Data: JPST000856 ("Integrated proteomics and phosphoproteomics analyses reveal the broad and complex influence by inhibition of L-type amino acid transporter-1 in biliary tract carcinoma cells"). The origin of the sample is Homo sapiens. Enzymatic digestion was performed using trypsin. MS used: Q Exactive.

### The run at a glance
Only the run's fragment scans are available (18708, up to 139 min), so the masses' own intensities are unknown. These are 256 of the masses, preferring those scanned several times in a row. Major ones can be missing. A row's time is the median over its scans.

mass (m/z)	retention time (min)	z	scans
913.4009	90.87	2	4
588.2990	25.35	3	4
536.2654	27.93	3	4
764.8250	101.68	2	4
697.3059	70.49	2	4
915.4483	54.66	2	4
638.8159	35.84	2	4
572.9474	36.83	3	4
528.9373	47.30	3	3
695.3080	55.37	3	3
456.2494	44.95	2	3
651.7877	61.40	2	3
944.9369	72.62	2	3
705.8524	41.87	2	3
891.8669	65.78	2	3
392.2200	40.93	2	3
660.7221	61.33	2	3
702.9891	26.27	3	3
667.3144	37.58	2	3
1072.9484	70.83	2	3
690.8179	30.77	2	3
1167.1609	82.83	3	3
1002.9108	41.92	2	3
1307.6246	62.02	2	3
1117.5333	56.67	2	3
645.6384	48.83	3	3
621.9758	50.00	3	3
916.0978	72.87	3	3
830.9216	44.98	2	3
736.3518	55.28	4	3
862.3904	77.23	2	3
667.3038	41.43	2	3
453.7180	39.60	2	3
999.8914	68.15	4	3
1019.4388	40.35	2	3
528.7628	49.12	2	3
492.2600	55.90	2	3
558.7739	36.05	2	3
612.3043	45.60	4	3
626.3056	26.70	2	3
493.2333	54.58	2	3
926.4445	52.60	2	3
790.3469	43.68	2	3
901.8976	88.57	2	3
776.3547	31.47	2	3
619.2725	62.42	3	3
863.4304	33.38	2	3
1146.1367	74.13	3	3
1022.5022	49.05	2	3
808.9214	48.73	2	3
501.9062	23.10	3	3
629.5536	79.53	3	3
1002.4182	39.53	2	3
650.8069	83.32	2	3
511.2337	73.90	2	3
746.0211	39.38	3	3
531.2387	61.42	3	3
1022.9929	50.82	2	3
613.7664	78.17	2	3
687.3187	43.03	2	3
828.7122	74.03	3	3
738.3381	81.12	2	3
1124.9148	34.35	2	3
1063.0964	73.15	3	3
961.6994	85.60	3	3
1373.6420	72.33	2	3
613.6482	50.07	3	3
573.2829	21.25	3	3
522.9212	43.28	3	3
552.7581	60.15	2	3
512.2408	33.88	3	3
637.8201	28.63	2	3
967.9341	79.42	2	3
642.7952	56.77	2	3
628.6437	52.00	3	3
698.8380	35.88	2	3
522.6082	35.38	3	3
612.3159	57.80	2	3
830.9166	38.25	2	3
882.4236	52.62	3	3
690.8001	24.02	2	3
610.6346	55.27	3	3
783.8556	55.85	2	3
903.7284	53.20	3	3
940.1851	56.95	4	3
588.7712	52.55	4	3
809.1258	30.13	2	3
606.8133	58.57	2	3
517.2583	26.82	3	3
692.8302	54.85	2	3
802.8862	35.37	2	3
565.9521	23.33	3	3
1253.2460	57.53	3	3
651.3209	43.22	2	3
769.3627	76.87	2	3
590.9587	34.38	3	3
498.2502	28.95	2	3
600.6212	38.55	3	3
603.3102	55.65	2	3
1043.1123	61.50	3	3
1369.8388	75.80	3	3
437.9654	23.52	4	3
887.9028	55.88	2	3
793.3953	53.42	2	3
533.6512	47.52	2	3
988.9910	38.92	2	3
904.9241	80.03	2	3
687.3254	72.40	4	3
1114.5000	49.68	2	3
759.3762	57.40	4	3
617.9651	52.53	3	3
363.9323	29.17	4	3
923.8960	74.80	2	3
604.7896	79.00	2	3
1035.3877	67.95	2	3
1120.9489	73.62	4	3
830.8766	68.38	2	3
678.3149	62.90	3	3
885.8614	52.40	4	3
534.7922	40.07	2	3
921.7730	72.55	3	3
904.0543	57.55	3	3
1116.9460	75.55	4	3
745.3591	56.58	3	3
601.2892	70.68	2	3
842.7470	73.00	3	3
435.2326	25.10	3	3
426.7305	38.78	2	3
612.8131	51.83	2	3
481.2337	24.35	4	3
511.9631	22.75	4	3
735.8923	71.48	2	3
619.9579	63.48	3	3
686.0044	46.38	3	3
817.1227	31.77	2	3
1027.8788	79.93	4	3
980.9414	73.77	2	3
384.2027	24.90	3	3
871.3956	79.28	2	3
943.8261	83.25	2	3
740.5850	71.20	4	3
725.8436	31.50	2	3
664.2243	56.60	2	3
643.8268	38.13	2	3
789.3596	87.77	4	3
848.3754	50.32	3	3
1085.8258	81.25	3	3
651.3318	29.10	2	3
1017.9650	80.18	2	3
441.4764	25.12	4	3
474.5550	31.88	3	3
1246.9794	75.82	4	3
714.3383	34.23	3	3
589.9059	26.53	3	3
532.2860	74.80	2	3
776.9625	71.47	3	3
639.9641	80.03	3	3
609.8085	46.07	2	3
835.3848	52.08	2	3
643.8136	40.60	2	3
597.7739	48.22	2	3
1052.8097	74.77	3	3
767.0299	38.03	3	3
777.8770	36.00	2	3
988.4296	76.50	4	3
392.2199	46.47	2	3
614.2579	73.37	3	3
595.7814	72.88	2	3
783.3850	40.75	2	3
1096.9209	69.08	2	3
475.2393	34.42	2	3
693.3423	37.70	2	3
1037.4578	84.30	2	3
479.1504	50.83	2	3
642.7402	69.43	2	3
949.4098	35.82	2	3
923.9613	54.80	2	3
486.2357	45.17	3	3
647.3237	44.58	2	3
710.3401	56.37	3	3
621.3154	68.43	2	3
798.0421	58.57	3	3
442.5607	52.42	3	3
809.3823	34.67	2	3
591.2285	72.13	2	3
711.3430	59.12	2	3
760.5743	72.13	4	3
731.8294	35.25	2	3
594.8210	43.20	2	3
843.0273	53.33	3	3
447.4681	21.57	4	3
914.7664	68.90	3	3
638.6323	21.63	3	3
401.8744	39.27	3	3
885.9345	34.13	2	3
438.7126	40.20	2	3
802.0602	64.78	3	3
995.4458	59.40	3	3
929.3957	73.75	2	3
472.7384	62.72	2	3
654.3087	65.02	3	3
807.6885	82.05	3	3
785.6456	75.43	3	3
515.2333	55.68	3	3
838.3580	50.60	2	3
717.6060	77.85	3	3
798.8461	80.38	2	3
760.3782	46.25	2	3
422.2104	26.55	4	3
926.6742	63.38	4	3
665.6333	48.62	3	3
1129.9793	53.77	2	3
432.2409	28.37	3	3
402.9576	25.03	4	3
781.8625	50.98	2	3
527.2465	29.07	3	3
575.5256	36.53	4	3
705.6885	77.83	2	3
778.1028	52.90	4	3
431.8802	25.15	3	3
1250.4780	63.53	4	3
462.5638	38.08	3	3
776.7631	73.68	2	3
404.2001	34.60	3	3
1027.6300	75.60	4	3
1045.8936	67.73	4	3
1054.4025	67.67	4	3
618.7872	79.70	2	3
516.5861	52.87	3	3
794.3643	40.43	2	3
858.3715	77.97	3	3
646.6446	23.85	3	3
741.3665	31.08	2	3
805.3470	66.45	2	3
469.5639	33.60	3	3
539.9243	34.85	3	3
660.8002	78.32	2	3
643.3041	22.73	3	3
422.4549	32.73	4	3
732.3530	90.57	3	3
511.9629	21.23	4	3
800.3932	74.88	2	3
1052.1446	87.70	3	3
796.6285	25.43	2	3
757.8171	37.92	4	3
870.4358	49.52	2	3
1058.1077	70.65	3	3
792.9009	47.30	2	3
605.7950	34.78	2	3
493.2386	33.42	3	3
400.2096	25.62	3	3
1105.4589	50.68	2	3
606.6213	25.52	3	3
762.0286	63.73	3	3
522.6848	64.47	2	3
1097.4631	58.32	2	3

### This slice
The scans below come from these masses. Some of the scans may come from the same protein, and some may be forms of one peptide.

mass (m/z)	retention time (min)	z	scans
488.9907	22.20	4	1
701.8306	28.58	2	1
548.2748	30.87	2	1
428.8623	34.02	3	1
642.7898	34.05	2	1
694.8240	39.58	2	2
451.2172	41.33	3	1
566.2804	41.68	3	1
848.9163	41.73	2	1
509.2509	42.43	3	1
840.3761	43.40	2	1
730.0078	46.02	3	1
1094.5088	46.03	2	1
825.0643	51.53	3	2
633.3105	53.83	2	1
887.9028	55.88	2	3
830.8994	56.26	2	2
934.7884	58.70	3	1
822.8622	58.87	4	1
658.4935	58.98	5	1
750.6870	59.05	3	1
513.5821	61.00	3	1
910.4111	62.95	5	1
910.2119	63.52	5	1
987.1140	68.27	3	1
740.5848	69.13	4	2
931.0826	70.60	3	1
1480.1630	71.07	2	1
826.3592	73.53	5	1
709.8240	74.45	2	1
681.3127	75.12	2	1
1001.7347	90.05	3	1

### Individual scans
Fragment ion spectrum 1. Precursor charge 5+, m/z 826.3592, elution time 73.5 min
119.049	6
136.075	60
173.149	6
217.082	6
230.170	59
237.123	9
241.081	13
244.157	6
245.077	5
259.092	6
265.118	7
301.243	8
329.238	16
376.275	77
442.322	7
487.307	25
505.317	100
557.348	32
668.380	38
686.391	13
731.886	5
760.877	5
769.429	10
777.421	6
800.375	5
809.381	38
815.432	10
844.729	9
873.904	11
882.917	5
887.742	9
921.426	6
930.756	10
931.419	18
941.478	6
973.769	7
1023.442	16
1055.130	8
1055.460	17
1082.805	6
Best candidate: [TMT6plex]-VLDEEGS[Phospho]EREFDEDS[Phospho]DEK[TMT6plex]EEEEDTYEK[TMT6plex]
Estimated confidence: 0.95
Annotated peaks:
y1	376.28
y2	505.32
y3	668.38
y4	769.43
b1	329.24
b2	442.32
b3	557.35
b4	686.39
b5	815.43
y2-18	487.31
y2-18^2	244.16
b7-98	941.48
b12-98^2	809.38
b13-98^2	873.90
b14-98^2	931.42
a1	301.24
internal-DT	217.08
internal-TY-28	237.12
internal-EE-18	241.08
internal-DE	245.08
internal-EE	259.09
internal-TY	265.12
immonium Y	136.08
intact tag	230.17

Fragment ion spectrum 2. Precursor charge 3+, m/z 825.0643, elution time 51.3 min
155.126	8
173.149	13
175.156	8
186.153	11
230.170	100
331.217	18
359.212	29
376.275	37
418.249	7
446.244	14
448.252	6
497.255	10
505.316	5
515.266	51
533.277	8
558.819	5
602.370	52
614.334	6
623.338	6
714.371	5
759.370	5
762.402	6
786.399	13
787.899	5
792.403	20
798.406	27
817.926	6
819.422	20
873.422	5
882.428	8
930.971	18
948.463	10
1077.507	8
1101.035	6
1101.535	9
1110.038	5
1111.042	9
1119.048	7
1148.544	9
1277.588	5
Best candidate: [TMT6plex]-ESS[Phospho]PEK[TMT6plex]EAEEGC[Carbamidomethyl]PEK[TMT6plex]
Estimated confidence: 0.99
Annotated peaks:
y1	376.28
y2	505.32
y3	602.37
y4	762.40
y5	819.42
y6	948.46
y7	1077.51
y8	1148.54
y9	1277.59
y10^2	817.93
y12^2	930.97
b1	359.21
b2	446.24
b3-98	515.27
b7-98^2	614.33
b9-98^2	714.37
a1	331.22
a2	418.25
p-98^3	792.40
intact tag	230.17

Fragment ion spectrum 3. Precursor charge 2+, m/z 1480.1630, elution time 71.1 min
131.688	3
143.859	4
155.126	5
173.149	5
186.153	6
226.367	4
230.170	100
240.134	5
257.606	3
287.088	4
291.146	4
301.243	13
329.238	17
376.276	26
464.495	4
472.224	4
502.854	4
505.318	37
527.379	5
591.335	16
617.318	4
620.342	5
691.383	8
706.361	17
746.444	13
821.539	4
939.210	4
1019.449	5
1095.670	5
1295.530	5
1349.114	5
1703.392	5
Best candidate: [TMT6plex]-VFDDES[Phospho]DEK[TMT6plex]EDEEYADEK[TMT6plex]
Estimated confidence: 0.85
Next best: none of these (0.15)
Annotated peaks:
y1	376.28
y2	505.32
y3	620.34
y4	691.38
b1	329.24
b3	591.34
b4	706.36
b7-98	1019.45
a1	301.24
intact tag	230.17

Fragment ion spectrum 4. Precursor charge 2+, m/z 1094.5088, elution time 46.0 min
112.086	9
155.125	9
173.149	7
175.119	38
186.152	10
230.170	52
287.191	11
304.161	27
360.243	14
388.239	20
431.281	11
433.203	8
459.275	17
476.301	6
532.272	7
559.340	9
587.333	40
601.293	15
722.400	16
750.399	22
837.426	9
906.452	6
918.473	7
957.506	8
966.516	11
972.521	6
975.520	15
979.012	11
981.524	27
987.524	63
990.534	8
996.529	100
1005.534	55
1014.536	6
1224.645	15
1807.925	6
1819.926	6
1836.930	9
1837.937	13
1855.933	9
Best candidate: [TMT6plex]-GTAQYSS[Phospho]QK[TMT6plex]S[Phospho]VEER
Estimated confidence: 0.95
Next best: [TMT6plex]-GTAQYS[Phospho]SQK[TMT6plex]S[Phospho]VEER (0.05)
Positional isomers that this scan does not fully resolve.
Annotated peaks (best match):
y1	175.12
y2	304.16
y3	433.20
y4	532.27
b1	287.19
b2	388.24
b3	459.28
b4	587.33
b5	750.40
b6	837.43
y5-98	601.29
b7-98	906.45
a2	360.24
a3	431.28
a4	559.34
a5	722.40
immonium R-17	112.09
intact tag	230.17

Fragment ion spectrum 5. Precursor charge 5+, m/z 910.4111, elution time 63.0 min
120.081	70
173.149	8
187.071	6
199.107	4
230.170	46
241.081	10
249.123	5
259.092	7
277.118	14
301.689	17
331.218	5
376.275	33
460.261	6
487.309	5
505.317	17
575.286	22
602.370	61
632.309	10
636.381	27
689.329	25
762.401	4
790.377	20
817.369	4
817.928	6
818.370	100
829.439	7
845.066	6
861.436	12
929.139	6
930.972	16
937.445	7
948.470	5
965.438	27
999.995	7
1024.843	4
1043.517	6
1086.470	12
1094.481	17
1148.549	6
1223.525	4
Best candidate: [TMT6plex]-TEDGGEFEEGAS[Phospho]ENNAK[TMT6plex]ESS[Phospho]PEK[TMT6plex]EAEEGC[Carbamidomethyl]PEK[TMT6plex] as its M+1 isotope
Estimated confidence: 0.45
Next best: [TMT6plex]-TEDGGEFEEGASENNAK[TMT6plex]ES[Phospho]S[Phospho]PEK[TMT6plex]EAEEGC[Carbamidomethyl]PEK[TMT6plex] as its M+1 isotope (0.35); [TMT6plex]-TEDGGEFEEGAS[Phospho]ENNAK[TMT6plex]ES[Phospho]SPEK[TMT6plex]EAEEGC[Carbamidomethyl]PEK[TMT6plex] as its M+1 isotope (0.05); [TMT6plex]-TEDGGEFEEGASEN[Deamidated]NAK[TMT6plex]ES[Phospho]S[Phospho]PEK[TMT6plex]EAEEGC[Carbamidomethyl]PEK[TMT6plex] (0.05)
Annotated peaks (best match):
y1	376.28
y2	505.32
y3	602.37
y3^2	301.69
y4	762.40
y6	948.47
y8	1148.55
y10^2	817.93
y12^2	930.97
b1	331.22
b2	460.26
b3	575.29
b4	632.31
b5	689.33
b6	818.37
b7	965.44
b8	1094.48
b9	1223.53
y2-18	487.31
a6	790.38
a7	937.45
internal-GE	187.07
internal-EE-18	241.08
internal-EF-28	249.12
internal-EE	259.09
internal-EF	277.12
immonium F	120.08
intact tag	230.17

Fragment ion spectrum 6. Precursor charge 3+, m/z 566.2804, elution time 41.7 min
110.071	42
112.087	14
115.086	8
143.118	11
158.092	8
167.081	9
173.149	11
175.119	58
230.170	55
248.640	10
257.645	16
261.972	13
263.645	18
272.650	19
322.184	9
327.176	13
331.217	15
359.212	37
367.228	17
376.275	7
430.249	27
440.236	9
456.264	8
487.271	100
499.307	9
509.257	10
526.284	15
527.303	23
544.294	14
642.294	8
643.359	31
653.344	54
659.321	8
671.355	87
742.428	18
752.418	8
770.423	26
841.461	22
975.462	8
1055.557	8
Best candidate: [TMT6plex]-EAGPSVAVDSS[Phospho]GRR
Estimated confidence: 0.55
Next best: [TMT6plex]-EAGPSVAVDS[Phospho]SGRR (0.45)
Positional isomers that this scan does not fully resolve.
Annotated peaks (best match):
y1	175.12
y2	331.22
b1	359.21
b2	430.25
b3	487.27
b5	671.36
b6	770.42
b7	841.46
b9	1055.56
y1-17	158.09
y5-98	544.29
y5-98^2	272.65
y6-98	659.32
b5-18	653.34
b6-18	752.42
a5	643.36
a6	742.43
immonium R-17	112.09
intact tag	230.17

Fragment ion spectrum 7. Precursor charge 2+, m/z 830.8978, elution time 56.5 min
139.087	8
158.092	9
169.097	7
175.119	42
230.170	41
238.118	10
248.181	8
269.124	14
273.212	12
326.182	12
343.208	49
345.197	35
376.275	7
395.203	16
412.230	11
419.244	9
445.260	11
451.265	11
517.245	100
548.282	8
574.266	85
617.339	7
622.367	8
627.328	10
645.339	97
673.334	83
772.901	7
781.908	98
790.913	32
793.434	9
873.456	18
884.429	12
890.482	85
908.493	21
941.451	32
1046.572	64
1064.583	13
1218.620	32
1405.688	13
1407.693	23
Best candidate: [TMT6plex]-DGDGVPGGGPLS[Phospho]PAR
Estimated confidence: 0.99
Annotated peaks:
y1	175.12
y3	343.21
b1	345.20
b3	517.25
b4	574.27
b5	673.33
b8	884.43
b9	941.45
y1-17	158.09
y3-17	326.18
y4-98	412.23
y6-98	622.37
y9-98	793.43
y10-98	890.48
y12-98	1046.57
y14-98	1218.62
a5	645.34
p-98^2	781.91
internal-PA	169.10
internal-PGGG	269.12
intact tag	230.17

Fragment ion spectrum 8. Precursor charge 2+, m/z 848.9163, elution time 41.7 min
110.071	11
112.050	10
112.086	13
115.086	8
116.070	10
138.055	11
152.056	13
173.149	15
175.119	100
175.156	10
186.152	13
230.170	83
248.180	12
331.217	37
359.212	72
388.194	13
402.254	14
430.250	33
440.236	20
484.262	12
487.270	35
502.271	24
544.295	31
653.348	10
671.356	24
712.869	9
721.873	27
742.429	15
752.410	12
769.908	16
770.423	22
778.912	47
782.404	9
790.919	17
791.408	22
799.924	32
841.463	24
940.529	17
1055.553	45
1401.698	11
Best candidate: [TMT6plex]-EAGPSVAVDSS[Phospho]GRR
Estimated confidence: 0.60
Next best: [TMT6plex]-EAGPSVAVDS[Phospho]SGRR (0.40)
Positional isomers that this scan does not fully resolve.
Annotated peaks (best match):
y1	175.12
y2	331.22
b1	359.21
b2	430.25
b3	487.27
b5	671.36
b6	770.42
b7	841.46
b8	940.53
b9	1055.55
y5-98	544.30
b5-18	653.35
b6-18	752.41
b13-98^2	712.87
a2	402.25
a6	742.43
p-98^2	799.92
immonium R-17	112.09
intact tag	230.17

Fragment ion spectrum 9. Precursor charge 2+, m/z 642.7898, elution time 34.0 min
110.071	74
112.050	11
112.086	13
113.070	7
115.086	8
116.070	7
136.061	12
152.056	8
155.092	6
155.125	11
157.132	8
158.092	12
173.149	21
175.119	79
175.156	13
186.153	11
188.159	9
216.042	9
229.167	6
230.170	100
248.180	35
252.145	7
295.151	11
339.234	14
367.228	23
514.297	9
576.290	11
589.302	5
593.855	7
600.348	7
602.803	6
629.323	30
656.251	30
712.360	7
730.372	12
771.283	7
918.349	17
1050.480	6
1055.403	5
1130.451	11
Best candidate: [TMT6plex]-HFDTY[Phospho]HR
Estimated confidence: 0.99
Annotated peaks:
y1	175.12
y4	656.25
y5	771.28
y6	918.35
b1	367.23
b2	514.30
b3	629.32
b4	730.37
y1-17	158.09
y2-17	295.15
b4-18	712.36
a1	339.23
immonium H	110.07
immonium R-17	112.09
immonium Y(ph)	216.04
intact tag	230.17

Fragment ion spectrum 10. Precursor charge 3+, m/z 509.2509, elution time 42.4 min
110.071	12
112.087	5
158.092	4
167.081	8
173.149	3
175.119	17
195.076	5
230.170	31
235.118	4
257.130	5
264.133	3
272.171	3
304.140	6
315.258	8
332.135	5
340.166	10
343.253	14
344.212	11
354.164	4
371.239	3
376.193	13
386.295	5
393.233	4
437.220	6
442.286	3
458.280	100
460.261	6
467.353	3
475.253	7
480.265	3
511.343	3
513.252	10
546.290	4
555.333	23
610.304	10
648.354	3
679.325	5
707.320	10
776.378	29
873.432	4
Best candidate: [TMT6plex]-LDPPPS[Phospho]PHSNR
Estimated confidence: 0.99
Annotated peaks:
y1	175.12
y3	376.19
y4	513.25
y4^2	257.13
y5	610.30
b1	343.25
b2	458.28
b3	555.33
y1-17	158.09
y6-98	679.33
y6-98^2	340.17
y7-98	776.38
y8-98	873.43
y8-98^2	437.22
a1	315.26
internal-PH	235.12
immonium H	110.07
immonium R-17	112.09
intact tag	230.17

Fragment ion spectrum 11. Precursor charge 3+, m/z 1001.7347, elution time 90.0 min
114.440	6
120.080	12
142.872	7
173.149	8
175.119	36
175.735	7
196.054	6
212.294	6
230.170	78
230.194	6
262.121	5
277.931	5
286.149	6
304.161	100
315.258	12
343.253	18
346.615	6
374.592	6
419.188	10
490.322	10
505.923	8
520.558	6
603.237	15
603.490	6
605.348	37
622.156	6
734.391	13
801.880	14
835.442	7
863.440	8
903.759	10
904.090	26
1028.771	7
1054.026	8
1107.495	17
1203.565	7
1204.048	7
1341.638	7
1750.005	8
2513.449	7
Best candidate: [TMT6plex]-LFDEEEDS[Phospho]S[Phospho]EK[TMT6plex]LFDDS[Phospho]DER
Estimated confidence: 0.90
Annotated peaks:
y1	175.12
y2	304.16
y3	419.19
b1	343.25
b2	490.32
b3	605.35
b4	734.39
b5	863.44
b7	1107.50
y2-18	286.15
y5-98	603.24
a1	315.26
a5	835.44
immonium F	120.08
intact tag	230.17

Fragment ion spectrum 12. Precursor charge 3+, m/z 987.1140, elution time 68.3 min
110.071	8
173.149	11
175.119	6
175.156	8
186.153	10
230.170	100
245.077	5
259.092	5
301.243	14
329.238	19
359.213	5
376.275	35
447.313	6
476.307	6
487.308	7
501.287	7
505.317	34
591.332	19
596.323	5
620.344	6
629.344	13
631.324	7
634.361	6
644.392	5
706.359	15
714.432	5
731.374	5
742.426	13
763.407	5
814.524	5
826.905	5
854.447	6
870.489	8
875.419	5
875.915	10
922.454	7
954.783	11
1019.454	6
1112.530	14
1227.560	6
The same neutral mass as scan 3, at another charge, but 3 min earlier. Shared peaks include scan 3's b1, b3, b4, y1, y2 and y3.
Best candidate: [TMT6plex]-VFDDES[Phospho]DEK[TMT6plex]EDEEYADEK[TMT6plex]
Estimated confidence: 0.99
Annotated peaks:
y1	376.28
y2	505.32
y3	620.34
y5	854.45
y7	1112.53
y8	1227.56
b1	329.24
b2	476.31
b3	591.33
b4	706.36
y2-18	487.31
b7-98	1019.45
b11-98^2	875.42
a1	301.24
internal-DE	245.08
internal-EE	259.09
internal-DEK[TMT6plex]E	731.37
intact tag	230.17
b11-98^2 isotope	875.92

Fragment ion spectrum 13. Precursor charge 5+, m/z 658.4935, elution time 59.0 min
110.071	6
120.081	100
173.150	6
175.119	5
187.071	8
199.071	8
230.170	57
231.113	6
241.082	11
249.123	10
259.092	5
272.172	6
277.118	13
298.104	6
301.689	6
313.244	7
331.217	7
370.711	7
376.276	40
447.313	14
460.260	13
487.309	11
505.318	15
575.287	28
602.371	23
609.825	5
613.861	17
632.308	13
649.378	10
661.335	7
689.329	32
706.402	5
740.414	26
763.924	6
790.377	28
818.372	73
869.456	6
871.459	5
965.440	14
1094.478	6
Best candidate: [TMT6plex]-TEDGGEFEEGASENNAK[TMT6plex]ES[Phospho]S[Phospho]PEK[TMT6plex]
Estimated confidence: 0.50
Next best: [TMT6plex]-TEDGGEFEEGAS[Phospho]ENNAK[TMT6plex]ESS[Phospho]PEK[TMT6plex] (0.40); [TMT6plex]-TEDGGEFEEGAS[Phospho]ENNAK[TMT6plex]ES[Phospho]SPEK[TMT6plex] (0.10)
Positional isomers that this scan does not fully resolve.
Annotated peaks (best match):
y1	376.28
y2	505.32
y3	602.37
y3^2	301.69
b1	331.22
b2	460.26
b3	575.29
b4	632.31
b5	689.33
b6	818.37
b7	965.44
b8	1094.48
y2-18	487.31
a5	661.34
a6	790.38
internal-GE	187.07
internal-EE-18	241.08
internal-EF-28	249.12
internal-EE	259.09
internal-EF	277.12
immonium F	120.08
intact tag	230.17

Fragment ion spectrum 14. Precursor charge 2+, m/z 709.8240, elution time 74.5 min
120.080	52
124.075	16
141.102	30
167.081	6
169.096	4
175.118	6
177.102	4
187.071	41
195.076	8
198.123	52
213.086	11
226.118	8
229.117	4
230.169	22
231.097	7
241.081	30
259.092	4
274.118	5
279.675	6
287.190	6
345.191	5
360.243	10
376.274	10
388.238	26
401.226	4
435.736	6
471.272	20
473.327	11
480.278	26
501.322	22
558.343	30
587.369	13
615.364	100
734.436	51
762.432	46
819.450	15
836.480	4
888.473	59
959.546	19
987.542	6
Best candidate: [TMT6plex]-GTLGGFGS[Phospho]VEEG
Estimated confidence: 0.99
Annotated peaks:
b1	287.19
b2	388.24
b3	501.32
b4	558.34
b5	615.36
b6	762.43
b7	819.45
y2-18	187.07
b8-98	888.47
b9-98	987.54
a2	360.24
a3	473.33
a5	587.37
a6	734.44
internal-VE	229.12
internal-EE-28	231.10
internal-EE-18	241.08
internal-EE	259.09
immonium F	120.08
intact tag	230.17

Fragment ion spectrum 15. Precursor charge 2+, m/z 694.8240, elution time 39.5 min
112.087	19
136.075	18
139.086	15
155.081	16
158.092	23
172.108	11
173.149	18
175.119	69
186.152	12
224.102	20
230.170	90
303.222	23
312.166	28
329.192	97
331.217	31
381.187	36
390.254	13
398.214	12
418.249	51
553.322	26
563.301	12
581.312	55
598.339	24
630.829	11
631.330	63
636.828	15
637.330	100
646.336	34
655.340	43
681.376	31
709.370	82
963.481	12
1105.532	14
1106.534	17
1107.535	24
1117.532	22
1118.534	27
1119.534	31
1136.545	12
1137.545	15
Best candidate: [TMT6plex]-TSYQPSS[Phospho]PGR
Estimated confidence: 0.90
Next best: [TMT6plex]-TSYQPS[Phospho]SPGR (0.05)
Positional isomers that this scan does not fully resolve.
Annotated peaks (best match):
y1	175.12
y3	329.19
b1	331.22
b2	418.25
b3	581.31
b4	709.37
y1-17	158.09
y3-17	312.17
y4-98	398.21
b3-18	563.30
a1	303.22
a2	390.25
a3	553.32
a4	681.38
internal-PG	155.08
immonium R-17	112.09
immonium Y	136.08
intact tag	230.17

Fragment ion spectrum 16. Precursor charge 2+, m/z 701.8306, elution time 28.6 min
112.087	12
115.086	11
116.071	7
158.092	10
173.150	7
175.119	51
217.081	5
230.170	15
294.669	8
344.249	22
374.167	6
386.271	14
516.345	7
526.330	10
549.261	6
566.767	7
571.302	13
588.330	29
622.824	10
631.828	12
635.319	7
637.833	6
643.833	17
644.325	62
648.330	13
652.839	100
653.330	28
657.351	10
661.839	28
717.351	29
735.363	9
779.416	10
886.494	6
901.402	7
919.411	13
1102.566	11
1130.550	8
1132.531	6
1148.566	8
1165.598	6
Best candidate: [TMT6plex]-RSDS[Phospho]VSASER
Estimated confidence: 0.99
Annotated peaks:
y1	175.12
y5	549.26
y6	648.33
b1	386.27
b3	588.33
y1-17	158.09
y3-17	374.17
y7-98	717.35
y9-98	919.41
b3-17	571.30
b4-98	657.35
p-98^2	652.84
internal-SE	217.08
immonium R-17	112.09
intact tag	230.17

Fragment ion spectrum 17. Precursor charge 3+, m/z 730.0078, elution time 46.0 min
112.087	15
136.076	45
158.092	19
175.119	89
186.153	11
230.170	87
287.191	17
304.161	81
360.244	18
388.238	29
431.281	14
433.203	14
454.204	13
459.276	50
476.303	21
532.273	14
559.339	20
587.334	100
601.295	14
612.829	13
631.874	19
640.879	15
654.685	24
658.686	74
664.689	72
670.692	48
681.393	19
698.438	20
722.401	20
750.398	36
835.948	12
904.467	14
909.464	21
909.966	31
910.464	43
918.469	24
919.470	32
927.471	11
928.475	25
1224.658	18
The same neutral mass as scan 4, at another charge and at about the same time. Recurring here: scan 4's b2, b3, b4, b5, y1, y2, y3 and y4.
Best candidate: [TMT6plex]-GTAQYSS[Phospho]QK[TMT6plex]S[Phospho]VEER
Estimated confidence: 0.70
Next best: [TMT6plex]-GTAQYS[Phospho]SQK[TMT6plex]S[Phospho]VEER (0.25)
Positional isomers that this scan does not fully resolve.
Annotated peaks (best match):
y1	175.12
y2	304.16
y3	433.20
y4	532.27
b1	287.19
b2	388.24
b3	459.28
b4	587.33
b5	750.40
y1-17	158.09
y5-98	601.30
a2	360.24
a3	431.28
a4	559.34
a5	722.40
immonium R-17	112.09
immonium Y	136.08
intact tag	230.17

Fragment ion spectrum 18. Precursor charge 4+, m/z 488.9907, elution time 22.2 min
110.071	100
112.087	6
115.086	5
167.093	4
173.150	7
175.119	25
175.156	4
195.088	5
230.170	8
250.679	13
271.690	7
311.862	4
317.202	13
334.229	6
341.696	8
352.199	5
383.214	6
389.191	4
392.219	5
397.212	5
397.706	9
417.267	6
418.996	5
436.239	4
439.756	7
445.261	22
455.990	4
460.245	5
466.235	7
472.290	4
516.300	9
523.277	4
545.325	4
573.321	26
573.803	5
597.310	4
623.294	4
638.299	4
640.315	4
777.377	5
Best candidate: [TMT6plex]-SQAGHTLHHQES[Phospho]RR
Estimated confidence: 0.85
Next best: none of these (0.15)
Annotated peaks:
y1	175.12
b1	317.20
b2	445.26
b3	516.30
b4	573.32
y7-98^2	466.24
b6-18^2	397.21
b6-17^2	397.71
a2	417.27
a4	545.33
internal-GH-28	167.09
internal-GH	195.09
internal-HTL	352.20
immonium H	110.07
immonium R-17	112.09
intact tag	230.17

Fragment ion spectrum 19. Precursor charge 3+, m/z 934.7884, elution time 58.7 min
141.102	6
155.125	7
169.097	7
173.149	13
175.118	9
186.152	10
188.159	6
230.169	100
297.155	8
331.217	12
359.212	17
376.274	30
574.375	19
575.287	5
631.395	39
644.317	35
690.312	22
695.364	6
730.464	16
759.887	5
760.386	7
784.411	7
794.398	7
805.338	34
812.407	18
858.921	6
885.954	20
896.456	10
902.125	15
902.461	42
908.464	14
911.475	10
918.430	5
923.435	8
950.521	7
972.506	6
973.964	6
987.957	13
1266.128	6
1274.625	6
Best candidate: [TMT6plex]-ESEDDLNK[TMT6plex]ES[Phospho]EEEVGPTK[TMT6plex]
Estimated confidence: 0.99
Annotated peaks:
y1	376.27
y3	574.38
y4	631.40
y5	730.46
y11^2	885.95
b1	359.21
b3	575.29
b4	690.31
b5	805.34
b6	918.43
b8^2	695.36
b9^2	759.89
y13-98^2	950.52
b10-98^2	794.40
b11-98^2	858.92
b12-98^2	923.44
b13-98^2	987.96
a1	331.22
p-98^3	902.13
intact tag	230.17
b9^2 isotope	760.39
p-98^3 isotope	902.46

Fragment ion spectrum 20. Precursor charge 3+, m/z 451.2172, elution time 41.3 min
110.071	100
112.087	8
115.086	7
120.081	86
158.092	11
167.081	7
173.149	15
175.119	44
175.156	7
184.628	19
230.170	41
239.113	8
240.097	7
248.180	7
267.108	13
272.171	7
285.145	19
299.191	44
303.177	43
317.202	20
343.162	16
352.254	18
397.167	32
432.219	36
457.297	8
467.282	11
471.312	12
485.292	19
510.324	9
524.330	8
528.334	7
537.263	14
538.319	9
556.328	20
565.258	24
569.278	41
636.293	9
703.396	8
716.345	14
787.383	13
Best candidate: [TMT6plex]-S[Phospho]PAAFHEQR
Estimated confidence: 0.99
Annotated peaks:
y1	175.12
y2	303.18
y3	432.22
y4	569.28
y4^2	285.15
y5	716.35
y6	787.38
b1	397.17
b3	565.26
b4	636.29
y1-17	158.09
b3-98	467.28
b4-98	538.32
a3	537.26
internal-HE-28	239.11
internal-HE	267.11
immonium H	110.07
immonium R-17	112.09
immonium F	120.08
intact tag	230.17

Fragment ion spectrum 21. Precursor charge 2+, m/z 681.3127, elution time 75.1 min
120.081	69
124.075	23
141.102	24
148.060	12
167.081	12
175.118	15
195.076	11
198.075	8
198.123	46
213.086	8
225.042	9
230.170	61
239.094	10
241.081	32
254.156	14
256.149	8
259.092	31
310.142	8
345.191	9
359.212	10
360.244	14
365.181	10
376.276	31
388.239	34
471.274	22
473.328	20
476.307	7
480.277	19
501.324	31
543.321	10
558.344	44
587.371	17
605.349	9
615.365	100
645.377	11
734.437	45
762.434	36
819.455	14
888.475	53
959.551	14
Against scan 14, this peptide measures about 57.02 Da lighter. Shared peaks include that scan's b2, b3, b4, b5, b6 and b7.
Best candidate: [TMT6plex]-GTLGGFGS[Phospho]VEE
Estimated confidence: 0.99
Annotated peaks:
y1	148.06
b2	388.24
b3	501.32
b4	558.34
b5	615.37
b6	762.43
b7	819.46
y2-18	259.09
b8-98	888.48
a2	360.24
a3	473.33
a5	587.37
a6	734.44
immonium F	120.08
intact tag	230.17

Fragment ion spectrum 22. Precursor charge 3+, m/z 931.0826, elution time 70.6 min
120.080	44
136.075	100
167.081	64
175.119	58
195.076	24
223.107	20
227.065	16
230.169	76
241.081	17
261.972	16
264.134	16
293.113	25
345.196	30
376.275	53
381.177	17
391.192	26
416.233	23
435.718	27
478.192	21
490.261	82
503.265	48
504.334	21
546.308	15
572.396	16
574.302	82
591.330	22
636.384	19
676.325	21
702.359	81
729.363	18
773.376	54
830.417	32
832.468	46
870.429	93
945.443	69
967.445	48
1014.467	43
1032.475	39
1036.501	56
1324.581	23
Best candidate: [TMT6plex]-DASAQQDSYEFVSPS[Phospho]PPADVSER
Estimated confidence: 0.90
Next best: [TMT6plex]-DASAQQDSYEFVS[Phospho]PSPPADVSER (0.05)
Positional isomers that this scan does not fully resolve.
Annotated peaks (best match):
y1	175.12
y3	391.19
y4	490.26
y6	676.33
y7	773.38
y8	870.43
y8^2	435.72
b1	345.20
b2	416.23
b3	503.27
b4	574.30
b5	702.36
b6	830.42
b7	945.44
b8	1032.48
b10	1324.58
y10-98	1036.50
b8-18	1014.47
a4	546.31
internal-YE	293.11
internal-PPAD	381.18
immonium F	120.08
immonium Y	136.08
intact tag	230.17

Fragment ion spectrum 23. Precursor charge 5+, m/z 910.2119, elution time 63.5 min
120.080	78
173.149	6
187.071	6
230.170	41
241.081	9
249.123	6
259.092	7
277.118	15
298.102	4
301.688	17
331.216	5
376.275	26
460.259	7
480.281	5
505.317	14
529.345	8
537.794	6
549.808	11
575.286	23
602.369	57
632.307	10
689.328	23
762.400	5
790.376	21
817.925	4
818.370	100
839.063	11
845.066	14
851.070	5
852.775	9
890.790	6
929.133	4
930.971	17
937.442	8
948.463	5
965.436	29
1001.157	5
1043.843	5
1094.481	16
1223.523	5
Relative to scan 2, this peptide measures about 2073.85 Da heavier. Recurring here: scan 2's y1, y2, y3, y4, y6, y10^2 and y12^2.
Best candidate: [TMT6plex]-TEDGGEFEEGAS[Phospho]ENNAK[TMT6plex]ESS[Phospho]PEK[TMT6plex]EAEEGC[Carbamidomethyl]PEK[TMT6plex]
Estimated confidence: 0.50
Next best: [TMT6plex]-TEDGGEFEEGASENNAK[TMT6plex]ES[Phospho]S[Phospho]PEK[TMT6plex]EAEEGC[Carbamidomethyl]PEK[TMT6plex] (0.40); [TMT6plex]-TEDGGEFEEGAS[Phospho]ENNAK[TMT6plex]ES[Phospho]SPEK[TMT6plex]EAEEGC[Carbamidomethyl]PEK[TMT6plex] (0.10)
Positional isomers that this scan does not fully resolve.
Annotated peaks (best match):
y1	376.28
y2	505.32
y3	602.37
y3^2	301.69
y4	762.40
y6	948.46
y10^2	817.93
y12^2	930.97
b1	331.22
b2	460.26
b3	575.29
b4	632.31
b5	689.33
b6	818.37
b7	965.44
b8	1094.48
b9	1223.52
a6	790.38
a7	937.44
internal-GE	187.07
internal-EE-18	241.08
internal-EF-28	249.12
internal-EE	259.09
internal-EF	277.12
immonium F	120.08
intact tag	230.17

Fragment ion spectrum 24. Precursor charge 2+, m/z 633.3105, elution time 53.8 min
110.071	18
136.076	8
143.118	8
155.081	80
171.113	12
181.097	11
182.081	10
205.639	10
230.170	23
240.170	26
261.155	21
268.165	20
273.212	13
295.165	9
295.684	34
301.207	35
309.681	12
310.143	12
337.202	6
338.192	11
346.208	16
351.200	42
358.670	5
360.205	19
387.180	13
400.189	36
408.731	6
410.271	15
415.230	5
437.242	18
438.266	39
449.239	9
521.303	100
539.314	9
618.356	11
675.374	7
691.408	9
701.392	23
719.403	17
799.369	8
Best candidate: [TMT6plex]-AHT[Phospho]PTPGIY
Estimated confidence: 0.98
Annotated peaks:
y1	182.08
y2	295.17
y4	449.24
b1	301.21
b2	438.27
b4^2	358.67
b3-98	521.30
b4-98	618.36
b4-98^2	309.68
b5-98	719.40
b5-18	799.37
b5-98^2	360.21
b5-18^2	400.19
b6-98^2	408.73
b7-98^2	437.24
a1	273.21
a2	410.27
internal-GI-28	143.12
internal-PG	155.08
internal-GI	171.11
internal-PGI	268.17
immonium H	110.07
immonium Y	136.08
intact tag	230.17

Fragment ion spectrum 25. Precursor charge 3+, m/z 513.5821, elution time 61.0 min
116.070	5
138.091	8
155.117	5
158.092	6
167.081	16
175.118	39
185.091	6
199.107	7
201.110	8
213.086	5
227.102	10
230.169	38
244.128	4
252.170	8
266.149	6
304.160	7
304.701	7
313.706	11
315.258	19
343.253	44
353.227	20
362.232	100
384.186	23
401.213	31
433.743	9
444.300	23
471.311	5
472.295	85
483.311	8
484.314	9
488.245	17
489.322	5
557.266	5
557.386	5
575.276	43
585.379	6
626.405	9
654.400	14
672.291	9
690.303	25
Best candidate: [TMT6plex]-LEIS[Phospho]PDSSPER
Estimated confidence: 0.99
Annotated peaks:
y1	175.12
y2	304.16
y3	401.21
y3^2	201.11
y4	488.25
y5	575.28
y6	690.30
b1	343.25
b2	472.30
b3	585.38
y1-17	158.09
y3-17	384.19
y5-18	557.27
y6-18	672.29
b4-98	654.40
a1	315.26
a2	444.30
a3	557.39
internal-SP-18	167.08
internal-SP	185.09
internal-PE-28	199.11
internal-PD	213.09
internal-PE	227.10
intact tag	230.17

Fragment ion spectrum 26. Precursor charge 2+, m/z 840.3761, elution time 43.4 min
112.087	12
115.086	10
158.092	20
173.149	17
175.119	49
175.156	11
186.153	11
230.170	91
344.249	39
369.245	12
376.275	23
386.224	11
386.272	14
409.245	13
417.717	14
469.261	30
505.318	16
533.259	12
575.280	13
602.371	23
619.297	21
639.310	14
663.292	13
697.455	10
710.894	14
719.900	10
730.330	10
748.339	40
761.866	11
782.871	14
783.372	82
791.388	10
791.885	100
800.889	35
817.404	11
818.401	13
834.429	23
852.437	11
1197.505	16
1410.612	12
Best candidate: [TMT6plex]-RTYS[Phospho]DEANQMR
Estimated confidence: 0.45
Next best: [TMT6plex]-RT[Phospho]YSDEANQMR (0.45)
Positional isomers that this scan does not fully resolve.
Annotated peaks (best match):
y1	175.12
y5	619.30
y6	748.34
b1	386.27
y1-17	158.09
y6-18	730.33
b5-98	834.43
b5-98^2	417.72
p-98^2	791.39
immonium R-17	112.09
intact tag	230.17

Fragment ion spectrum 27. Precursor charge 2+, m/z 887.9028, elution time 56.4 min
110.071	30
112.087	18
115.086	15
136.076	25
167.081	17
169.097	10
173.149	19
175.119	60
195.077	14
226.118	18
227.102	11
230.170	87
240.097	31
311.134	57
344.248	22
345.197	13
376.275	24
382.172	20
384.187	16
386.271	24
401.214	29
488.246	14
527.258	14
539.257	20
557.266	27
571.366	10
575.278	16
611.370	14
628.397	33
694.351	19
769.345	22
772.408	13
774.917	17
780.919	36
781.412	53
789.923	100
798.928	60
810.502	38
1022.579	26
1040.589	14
Against scan 25, this peptide measures about 236.07 Da heavier. Recurring here: scan 25's y1, y3 and y4.
Best candidate: [TMT6plex]-RLEIS[Phospho]PDS[Phospho]SPER
Estimated confidence: 0.90
Next best: [TMT6plex]-RLEIS[Phospho]PDSS[Phospho]PER (0.10)
Positional isomers that this scan does not fully resolve.
Annotated peaks (best match):
y1	175.12
y3	401.21
y4	488.25
b1	386.27
b3	628.40
y3-17	384.19
y5-98	557.27
y7-98	769.35
b3-17	611.37
b5-98	810.50
b7-98	1022.58
immonium R-17	112.09
intact tag	230.17

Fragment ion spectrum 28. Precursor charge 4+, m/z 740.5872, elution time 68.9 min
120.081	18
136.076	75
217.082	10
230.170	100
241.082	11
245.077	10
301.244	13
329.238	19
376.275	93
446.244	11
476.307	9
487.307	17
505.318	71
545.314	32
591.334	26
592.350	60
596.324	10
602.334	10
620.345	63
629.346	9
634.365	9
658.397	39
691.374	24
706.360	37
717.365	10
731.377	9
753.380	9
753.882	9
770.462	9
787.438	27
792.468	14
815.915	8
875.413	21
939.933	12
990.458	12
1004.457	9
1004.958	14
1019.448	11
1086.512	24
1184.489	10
Same neutral mass as scan 12, at another charge. Recurring here: scan 12's b1, b2, b3, b4, y1, y2 and y3.
Best candidate: [TMT6plex]-VFDDES[Phospho]DEK[TMT6plex]EDEEYADEK[TMT6plex]
Estimated confidence: 0.99
Annotated peaks:
y1	376.28
y2	505.32
y3	620.35
b1	329.24
b2	476.31
b3	591.33
b4	706.36
y2-18	487.31
y3-18	602.33
b7-98	1019.45
b9-98^2	753.38
b11-98^2	875.41
b12-98^2	939.93
b13-98^2	1004.46
a1	301.24
internal-DE-28	217.08
internal-DE	245.08
internal-DEK[TMT6plex]E	731.38
immonium F	120.08
immonium Y	136.08
intact tag	230.17
b9-98^2 isotope	753.88
b13-98^2 isotope	1004.96

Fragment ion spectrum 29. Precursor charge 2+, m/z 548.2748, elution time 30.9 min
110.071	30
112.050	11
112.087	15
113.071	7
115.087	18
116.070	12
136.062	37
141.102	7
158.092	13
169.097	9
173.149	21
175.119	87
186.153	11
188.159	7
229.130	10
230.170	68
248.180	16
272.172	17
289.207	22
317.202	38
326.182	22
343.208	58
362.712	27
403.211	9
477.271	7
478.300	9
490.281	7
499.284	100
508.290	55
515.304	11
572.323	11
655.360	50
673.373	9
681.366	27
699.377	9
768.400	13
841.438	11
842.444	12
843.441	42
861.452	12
Best candidate: [TMT6plex]-SPTGT[Phospho]PAR
Estimated confidence: 0.99
Annotated peaks:
y1	175.12
y3	343.21
b1	317.20
b3	515.30
b4	572.32
y1-17	158.09
y2-17	229.13
y3-17	326.18
y7-98	681.37
b5-98	655.36
a1	289.21
p-98^2	499.28
internal-PA-28	141.10
internal-PA	169.10
immonium R-17	112.09
intact tag	230.17

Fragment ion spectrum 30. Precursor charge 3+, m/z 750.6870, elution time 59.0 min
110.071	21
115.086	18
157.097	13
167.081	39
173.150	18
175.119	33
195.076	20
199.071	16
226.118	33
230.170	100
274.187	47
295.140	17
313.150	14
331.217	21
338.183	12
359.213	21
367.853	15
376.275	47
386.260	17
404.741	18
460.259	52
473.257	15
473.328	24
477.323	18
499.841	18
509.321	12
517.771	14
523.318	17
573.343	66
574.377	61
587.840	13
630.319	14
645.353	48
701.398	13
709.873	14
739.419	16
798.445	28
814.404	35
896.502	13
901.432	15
Best candidate: [TMT6plex]-TELPS[Phospho]PESAQSPSPSGDVR
Estimated confidence: 0.90
Next best: [TMT6plex]-TELPSPES[Phospho]AQSPSPSGDVR (0.05)
Positional isomers that this scan does not fully resolve.
Annotated peaks (best match):
y1	175.12
y2	274.19
y6	630.32
y8	814.40
y9	901.43
b1	331.22
b2	460.26
b3	573.34
b5-98	739.42
internal-QSP-18	295.14
internal-QSP	313.15
intact tag	230.17

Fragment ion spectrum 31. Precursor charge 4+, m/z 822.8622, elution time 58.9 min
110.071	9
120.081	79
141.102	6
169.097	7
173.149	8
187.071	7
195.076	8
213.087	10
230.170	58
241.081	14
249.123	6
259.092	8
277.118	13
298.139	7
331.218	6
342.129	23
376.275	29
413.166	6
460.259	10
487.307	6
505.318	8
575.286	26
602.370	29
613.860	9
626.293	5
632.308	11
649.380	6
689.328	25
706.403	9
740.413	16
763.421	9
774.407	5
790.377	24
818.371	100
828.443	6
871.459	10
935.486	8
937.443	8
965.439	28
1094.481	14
Best candidate: [TMT6plex]-TEDGGEFEEGASENNAK[TMT6plex]ES[Phospho]S[Phospho]PEK[TMT6plex]
Estimated confidence: 0.50
Next best: [TMT6plex]-TEDGGEFEEGAS[Phospho]ENNAK[TMT6plex]ESS[Phospho]PEK[TMT6plex] (0.30); [TMT6plex]-TEDGGEFEEGAS[Phospho]ENNAK[TMT6plex]ES[Phospho]SPEK[TMT6plex] (0.10)
Positional isomers that this scan does not fully resolve.
Annotated peaks (best match):
y1	376.28
y2	505.32
y3	602.37
b1	331.22
b2	460.26
b3	575.29
b4	632.31
b5	689.33
b6	818.37
b7	965.44
b8	1094.48
y2-18	487.31
a6	790.38
a7	937.44
internal-GE	187.07
internal-EE-18	241.08
internal-EF-28	249.12
internal-EE	259.09
internal-EF	277.12
immonium F	120.08
intact tag	230.17

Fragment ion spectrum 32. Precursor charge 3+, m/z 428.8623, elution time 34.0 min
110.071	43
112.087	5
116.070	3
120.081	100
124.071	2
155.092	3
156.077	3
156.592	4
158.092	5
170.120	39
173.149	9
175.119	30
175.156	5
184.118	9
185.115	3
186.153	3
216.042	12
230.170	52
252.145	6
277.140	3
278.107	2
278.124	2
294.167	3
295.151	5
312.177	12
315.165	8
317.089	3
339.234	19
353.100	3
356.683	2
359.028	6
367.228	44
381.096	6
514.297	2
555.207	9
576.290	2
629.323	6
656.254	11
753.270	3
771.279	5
Same neutral mass as scan 9, in a different charge state and at about the same time. Shared peaks include scan 9's b1, b2, b3, y1, y4 and y5.
Best candidate: [TMT6plex]-HFDTY[Phospho]HR
Estimated confidence: 0.98
Annotated peaks:
y1	175.12
y2	312.18
y2^2	156.59
y3	555.21
y3^2	278.11
y4	656.25
y5	771.28
b1	367.23
b1^2	184.12
b2	514.30
b3	629.32
b3^2	315.17
y1-17	158.09
y2-18	294.17
y2-17	295.15
y5-18	753.27
b4-18^2	356.68
a1	339.23
internal-Y[Phospho]H-28	353.10
internal-Y[Phospho]H	381.10
immonium H	110.07
immonium R-17	112.09
immonium F	120.08
immonium Y(ph)	216.04
intact tag	230.17

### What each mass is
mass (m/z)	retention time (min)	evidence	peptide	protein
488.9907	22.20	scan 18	[TMT6plex]-SQAGHTLHHQES[Phospho]RR	PKP2
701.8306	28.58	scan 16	[TMT6plex]-RSDS[Phospho]VSASER	HTATSF1
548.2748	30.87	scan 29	[TMT6plex]-SPTGT[Phospho]PAR	TRA2A
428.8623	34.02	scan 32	[TMT6plex]-HFDTY[Phospho]HR	PKP2
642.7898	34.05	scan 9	[TMT6plex]-HFDTY[Phospho]HR	PKP2
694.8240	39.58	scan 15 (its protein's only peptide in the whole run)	[TMT6plex]-TSYQPSS[Phospho]PGR (site uncertain)	TRIM29 (rests on one peptide)
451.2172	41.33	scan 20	[TMT6plex]-S[Phospho]PAAFHEQR	MRTFA
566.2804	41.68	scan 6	[TMT6plex]-EAGPSVAVDSS[Phospho]GRR (site uncertain)	PKP2
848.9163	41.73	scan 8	[TMT6plex]-EAGPSVAVDSS[Phospho]GRR (site uncertain)	PKP2
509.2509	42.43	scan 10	[TMT6plex]-LDPPPS[Phospho]PHSNR	AGAP3
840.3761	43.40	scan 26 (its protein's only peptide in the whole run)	[TMT6plex]-RTYS[Phospho]DEANQMR (site uncertain)	RAB11FIP5 (rests on one peptide)
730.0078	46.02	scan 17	[TMT6plex]-GTAQYSS[Phospho]QK[TMT6plex]S[Phospho]VEER (site uncertain)	PKP2
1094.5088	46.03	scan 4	[TMT6plex]-GTAQYSS[Phospho]QK[TMT6plex]S[Phospho]VEER (site uncertain)	PKP2
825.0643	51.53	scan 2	[TMT6plex]-ESS[Phospho]PEK[TMT6plex]EAEEGC[Carbamidomethyl]PEK[TMT6plex]	HTATSF1
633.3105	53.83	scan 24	[TMT6plex]-AHT[Phospho]PTPGIY	TRA2A
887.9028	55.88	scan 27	[TMT6plex]-RLEIS[Phospho]PDS[Phospho]SPER (site uncertain)	PKP2
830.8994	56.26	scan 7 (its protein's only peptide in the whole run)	[TMT6plex]-DGDGVPGGGPLS[Phospho]PAR	ARHGEF1 (rests on one peptide)
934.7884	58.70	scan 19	[TMT6plex]-ESEDDLNK[TMT6plex]ES[Phospho]EEEVGPTK[TMT6plex]	HTATSF1
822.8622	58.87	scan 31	[TMT6plex]-TEDGGEFEEGASENNAK[TMT6plex]ES[Phospho]S[Phospho]PEK[TMT6plex] (site uncertain)	HTATSF1
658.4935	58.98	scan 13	[TMT6plex]-TEDGGEFEEGASENNAK[TMT6plex]ES[Phospho]S[Phospho]PEK[TMT6plex] (site uncertain)	HTATSF1
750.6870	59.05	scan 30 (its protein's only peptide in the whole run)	[TMT6plex]-TELPS[Phospho]PESAQSPSPSGDVR (site uncertain)	MAST4 (rests on one peptide)
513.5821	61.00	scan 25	[TMT6plex]-LEIS[Phospho]PDSSPER	PKP2
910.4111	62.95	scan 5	[TMT6plex]-TEDGGEFEEGAS[Phospho]ENNAK[TMT6plex]ESS[Phospho]PEK[TMT6plex]EAEEGC[Carbamidomethyl]PEK[TMT6plex] as its M+1 isotope (modification uncertain)	HTATSF1
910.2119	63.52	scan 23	[TMT6plex]-TEDGGEFEEGAS[Phospho]ENNAK[TMT6plex]ESS[Phospho]PEK[TMT6plex]EAEEGC[Carbamidomethyl]PEK[TMT6plex] (site uncertain)	HTATSF1
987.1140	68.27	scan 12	[TMT6plex]-VFDDES[Phospho]DEK[TMT6plex]EDEEYADEK[TMT6plex]	HTATSF1
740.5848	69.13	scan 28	[TMT6plex]-VFDDES[Phospho]DEK[TMT6plex]EDEEYADEK[TMT6plex]	HTATSF1
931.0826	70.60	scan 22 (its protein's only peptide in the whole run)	[TMT6plex]-DASAQQDSYEFVSPS[Phospho]PPADVSER (site uncertain)	BARD1 (rests on one peptide)
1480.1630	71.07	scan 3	[TMT6plex]-VFDDES[Phospho]DEK[TMT6plex]EDEEYADEK[TMT6plex]	HTATSF1
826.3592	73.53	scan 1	[TMT6plex]-VLDEEGS[Phospho]EREFDEDS[Phospho]DEK[TMT6plex]EEEEDTYEK[TMT6plex]	HTATSF1
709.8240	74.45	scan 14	[TMT6plex]-GTLGGFGS[Phospho]VEEG	HTATSF1
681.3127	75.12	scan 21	[TMT6plex]-GTLGGFGS[Phospho]VEE	HTATSF1
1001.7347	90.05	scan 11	[TMT6plex]-LFDEEEDS[Phospho]S[Phospho]EK[TMT6plex]LFDDS[Phospho]DER	HTATSF1

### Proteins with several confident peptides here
- Scans 1, 2, 3, 5, 11, 12, 13, 14, 16, 19, 21, 23, 28 and 31: 10 peptides of 17S U2 SnRNP complex component HTATSF1 (HTATSF1, O43719). These scans cover residues 384-393, 434-465, 520-537, 610-654 and 706-736 of its 755 residues.
- Scans 4, 6, 8, 9, 17, 18, 25, 27 and 32: 6 peptides of Plakophilin-2 (PKP2, Q99959). These scans cover residues 126-139, 147-158, 172-185, 213-219 and 303-316 of its 881 residues.
- Scans 24 and 29: 2 peptides of Transformer-2 protein homolog alpha (TRA2A, Q13595). These scans cover residues 20-27 and 200-208 of its 282 residues.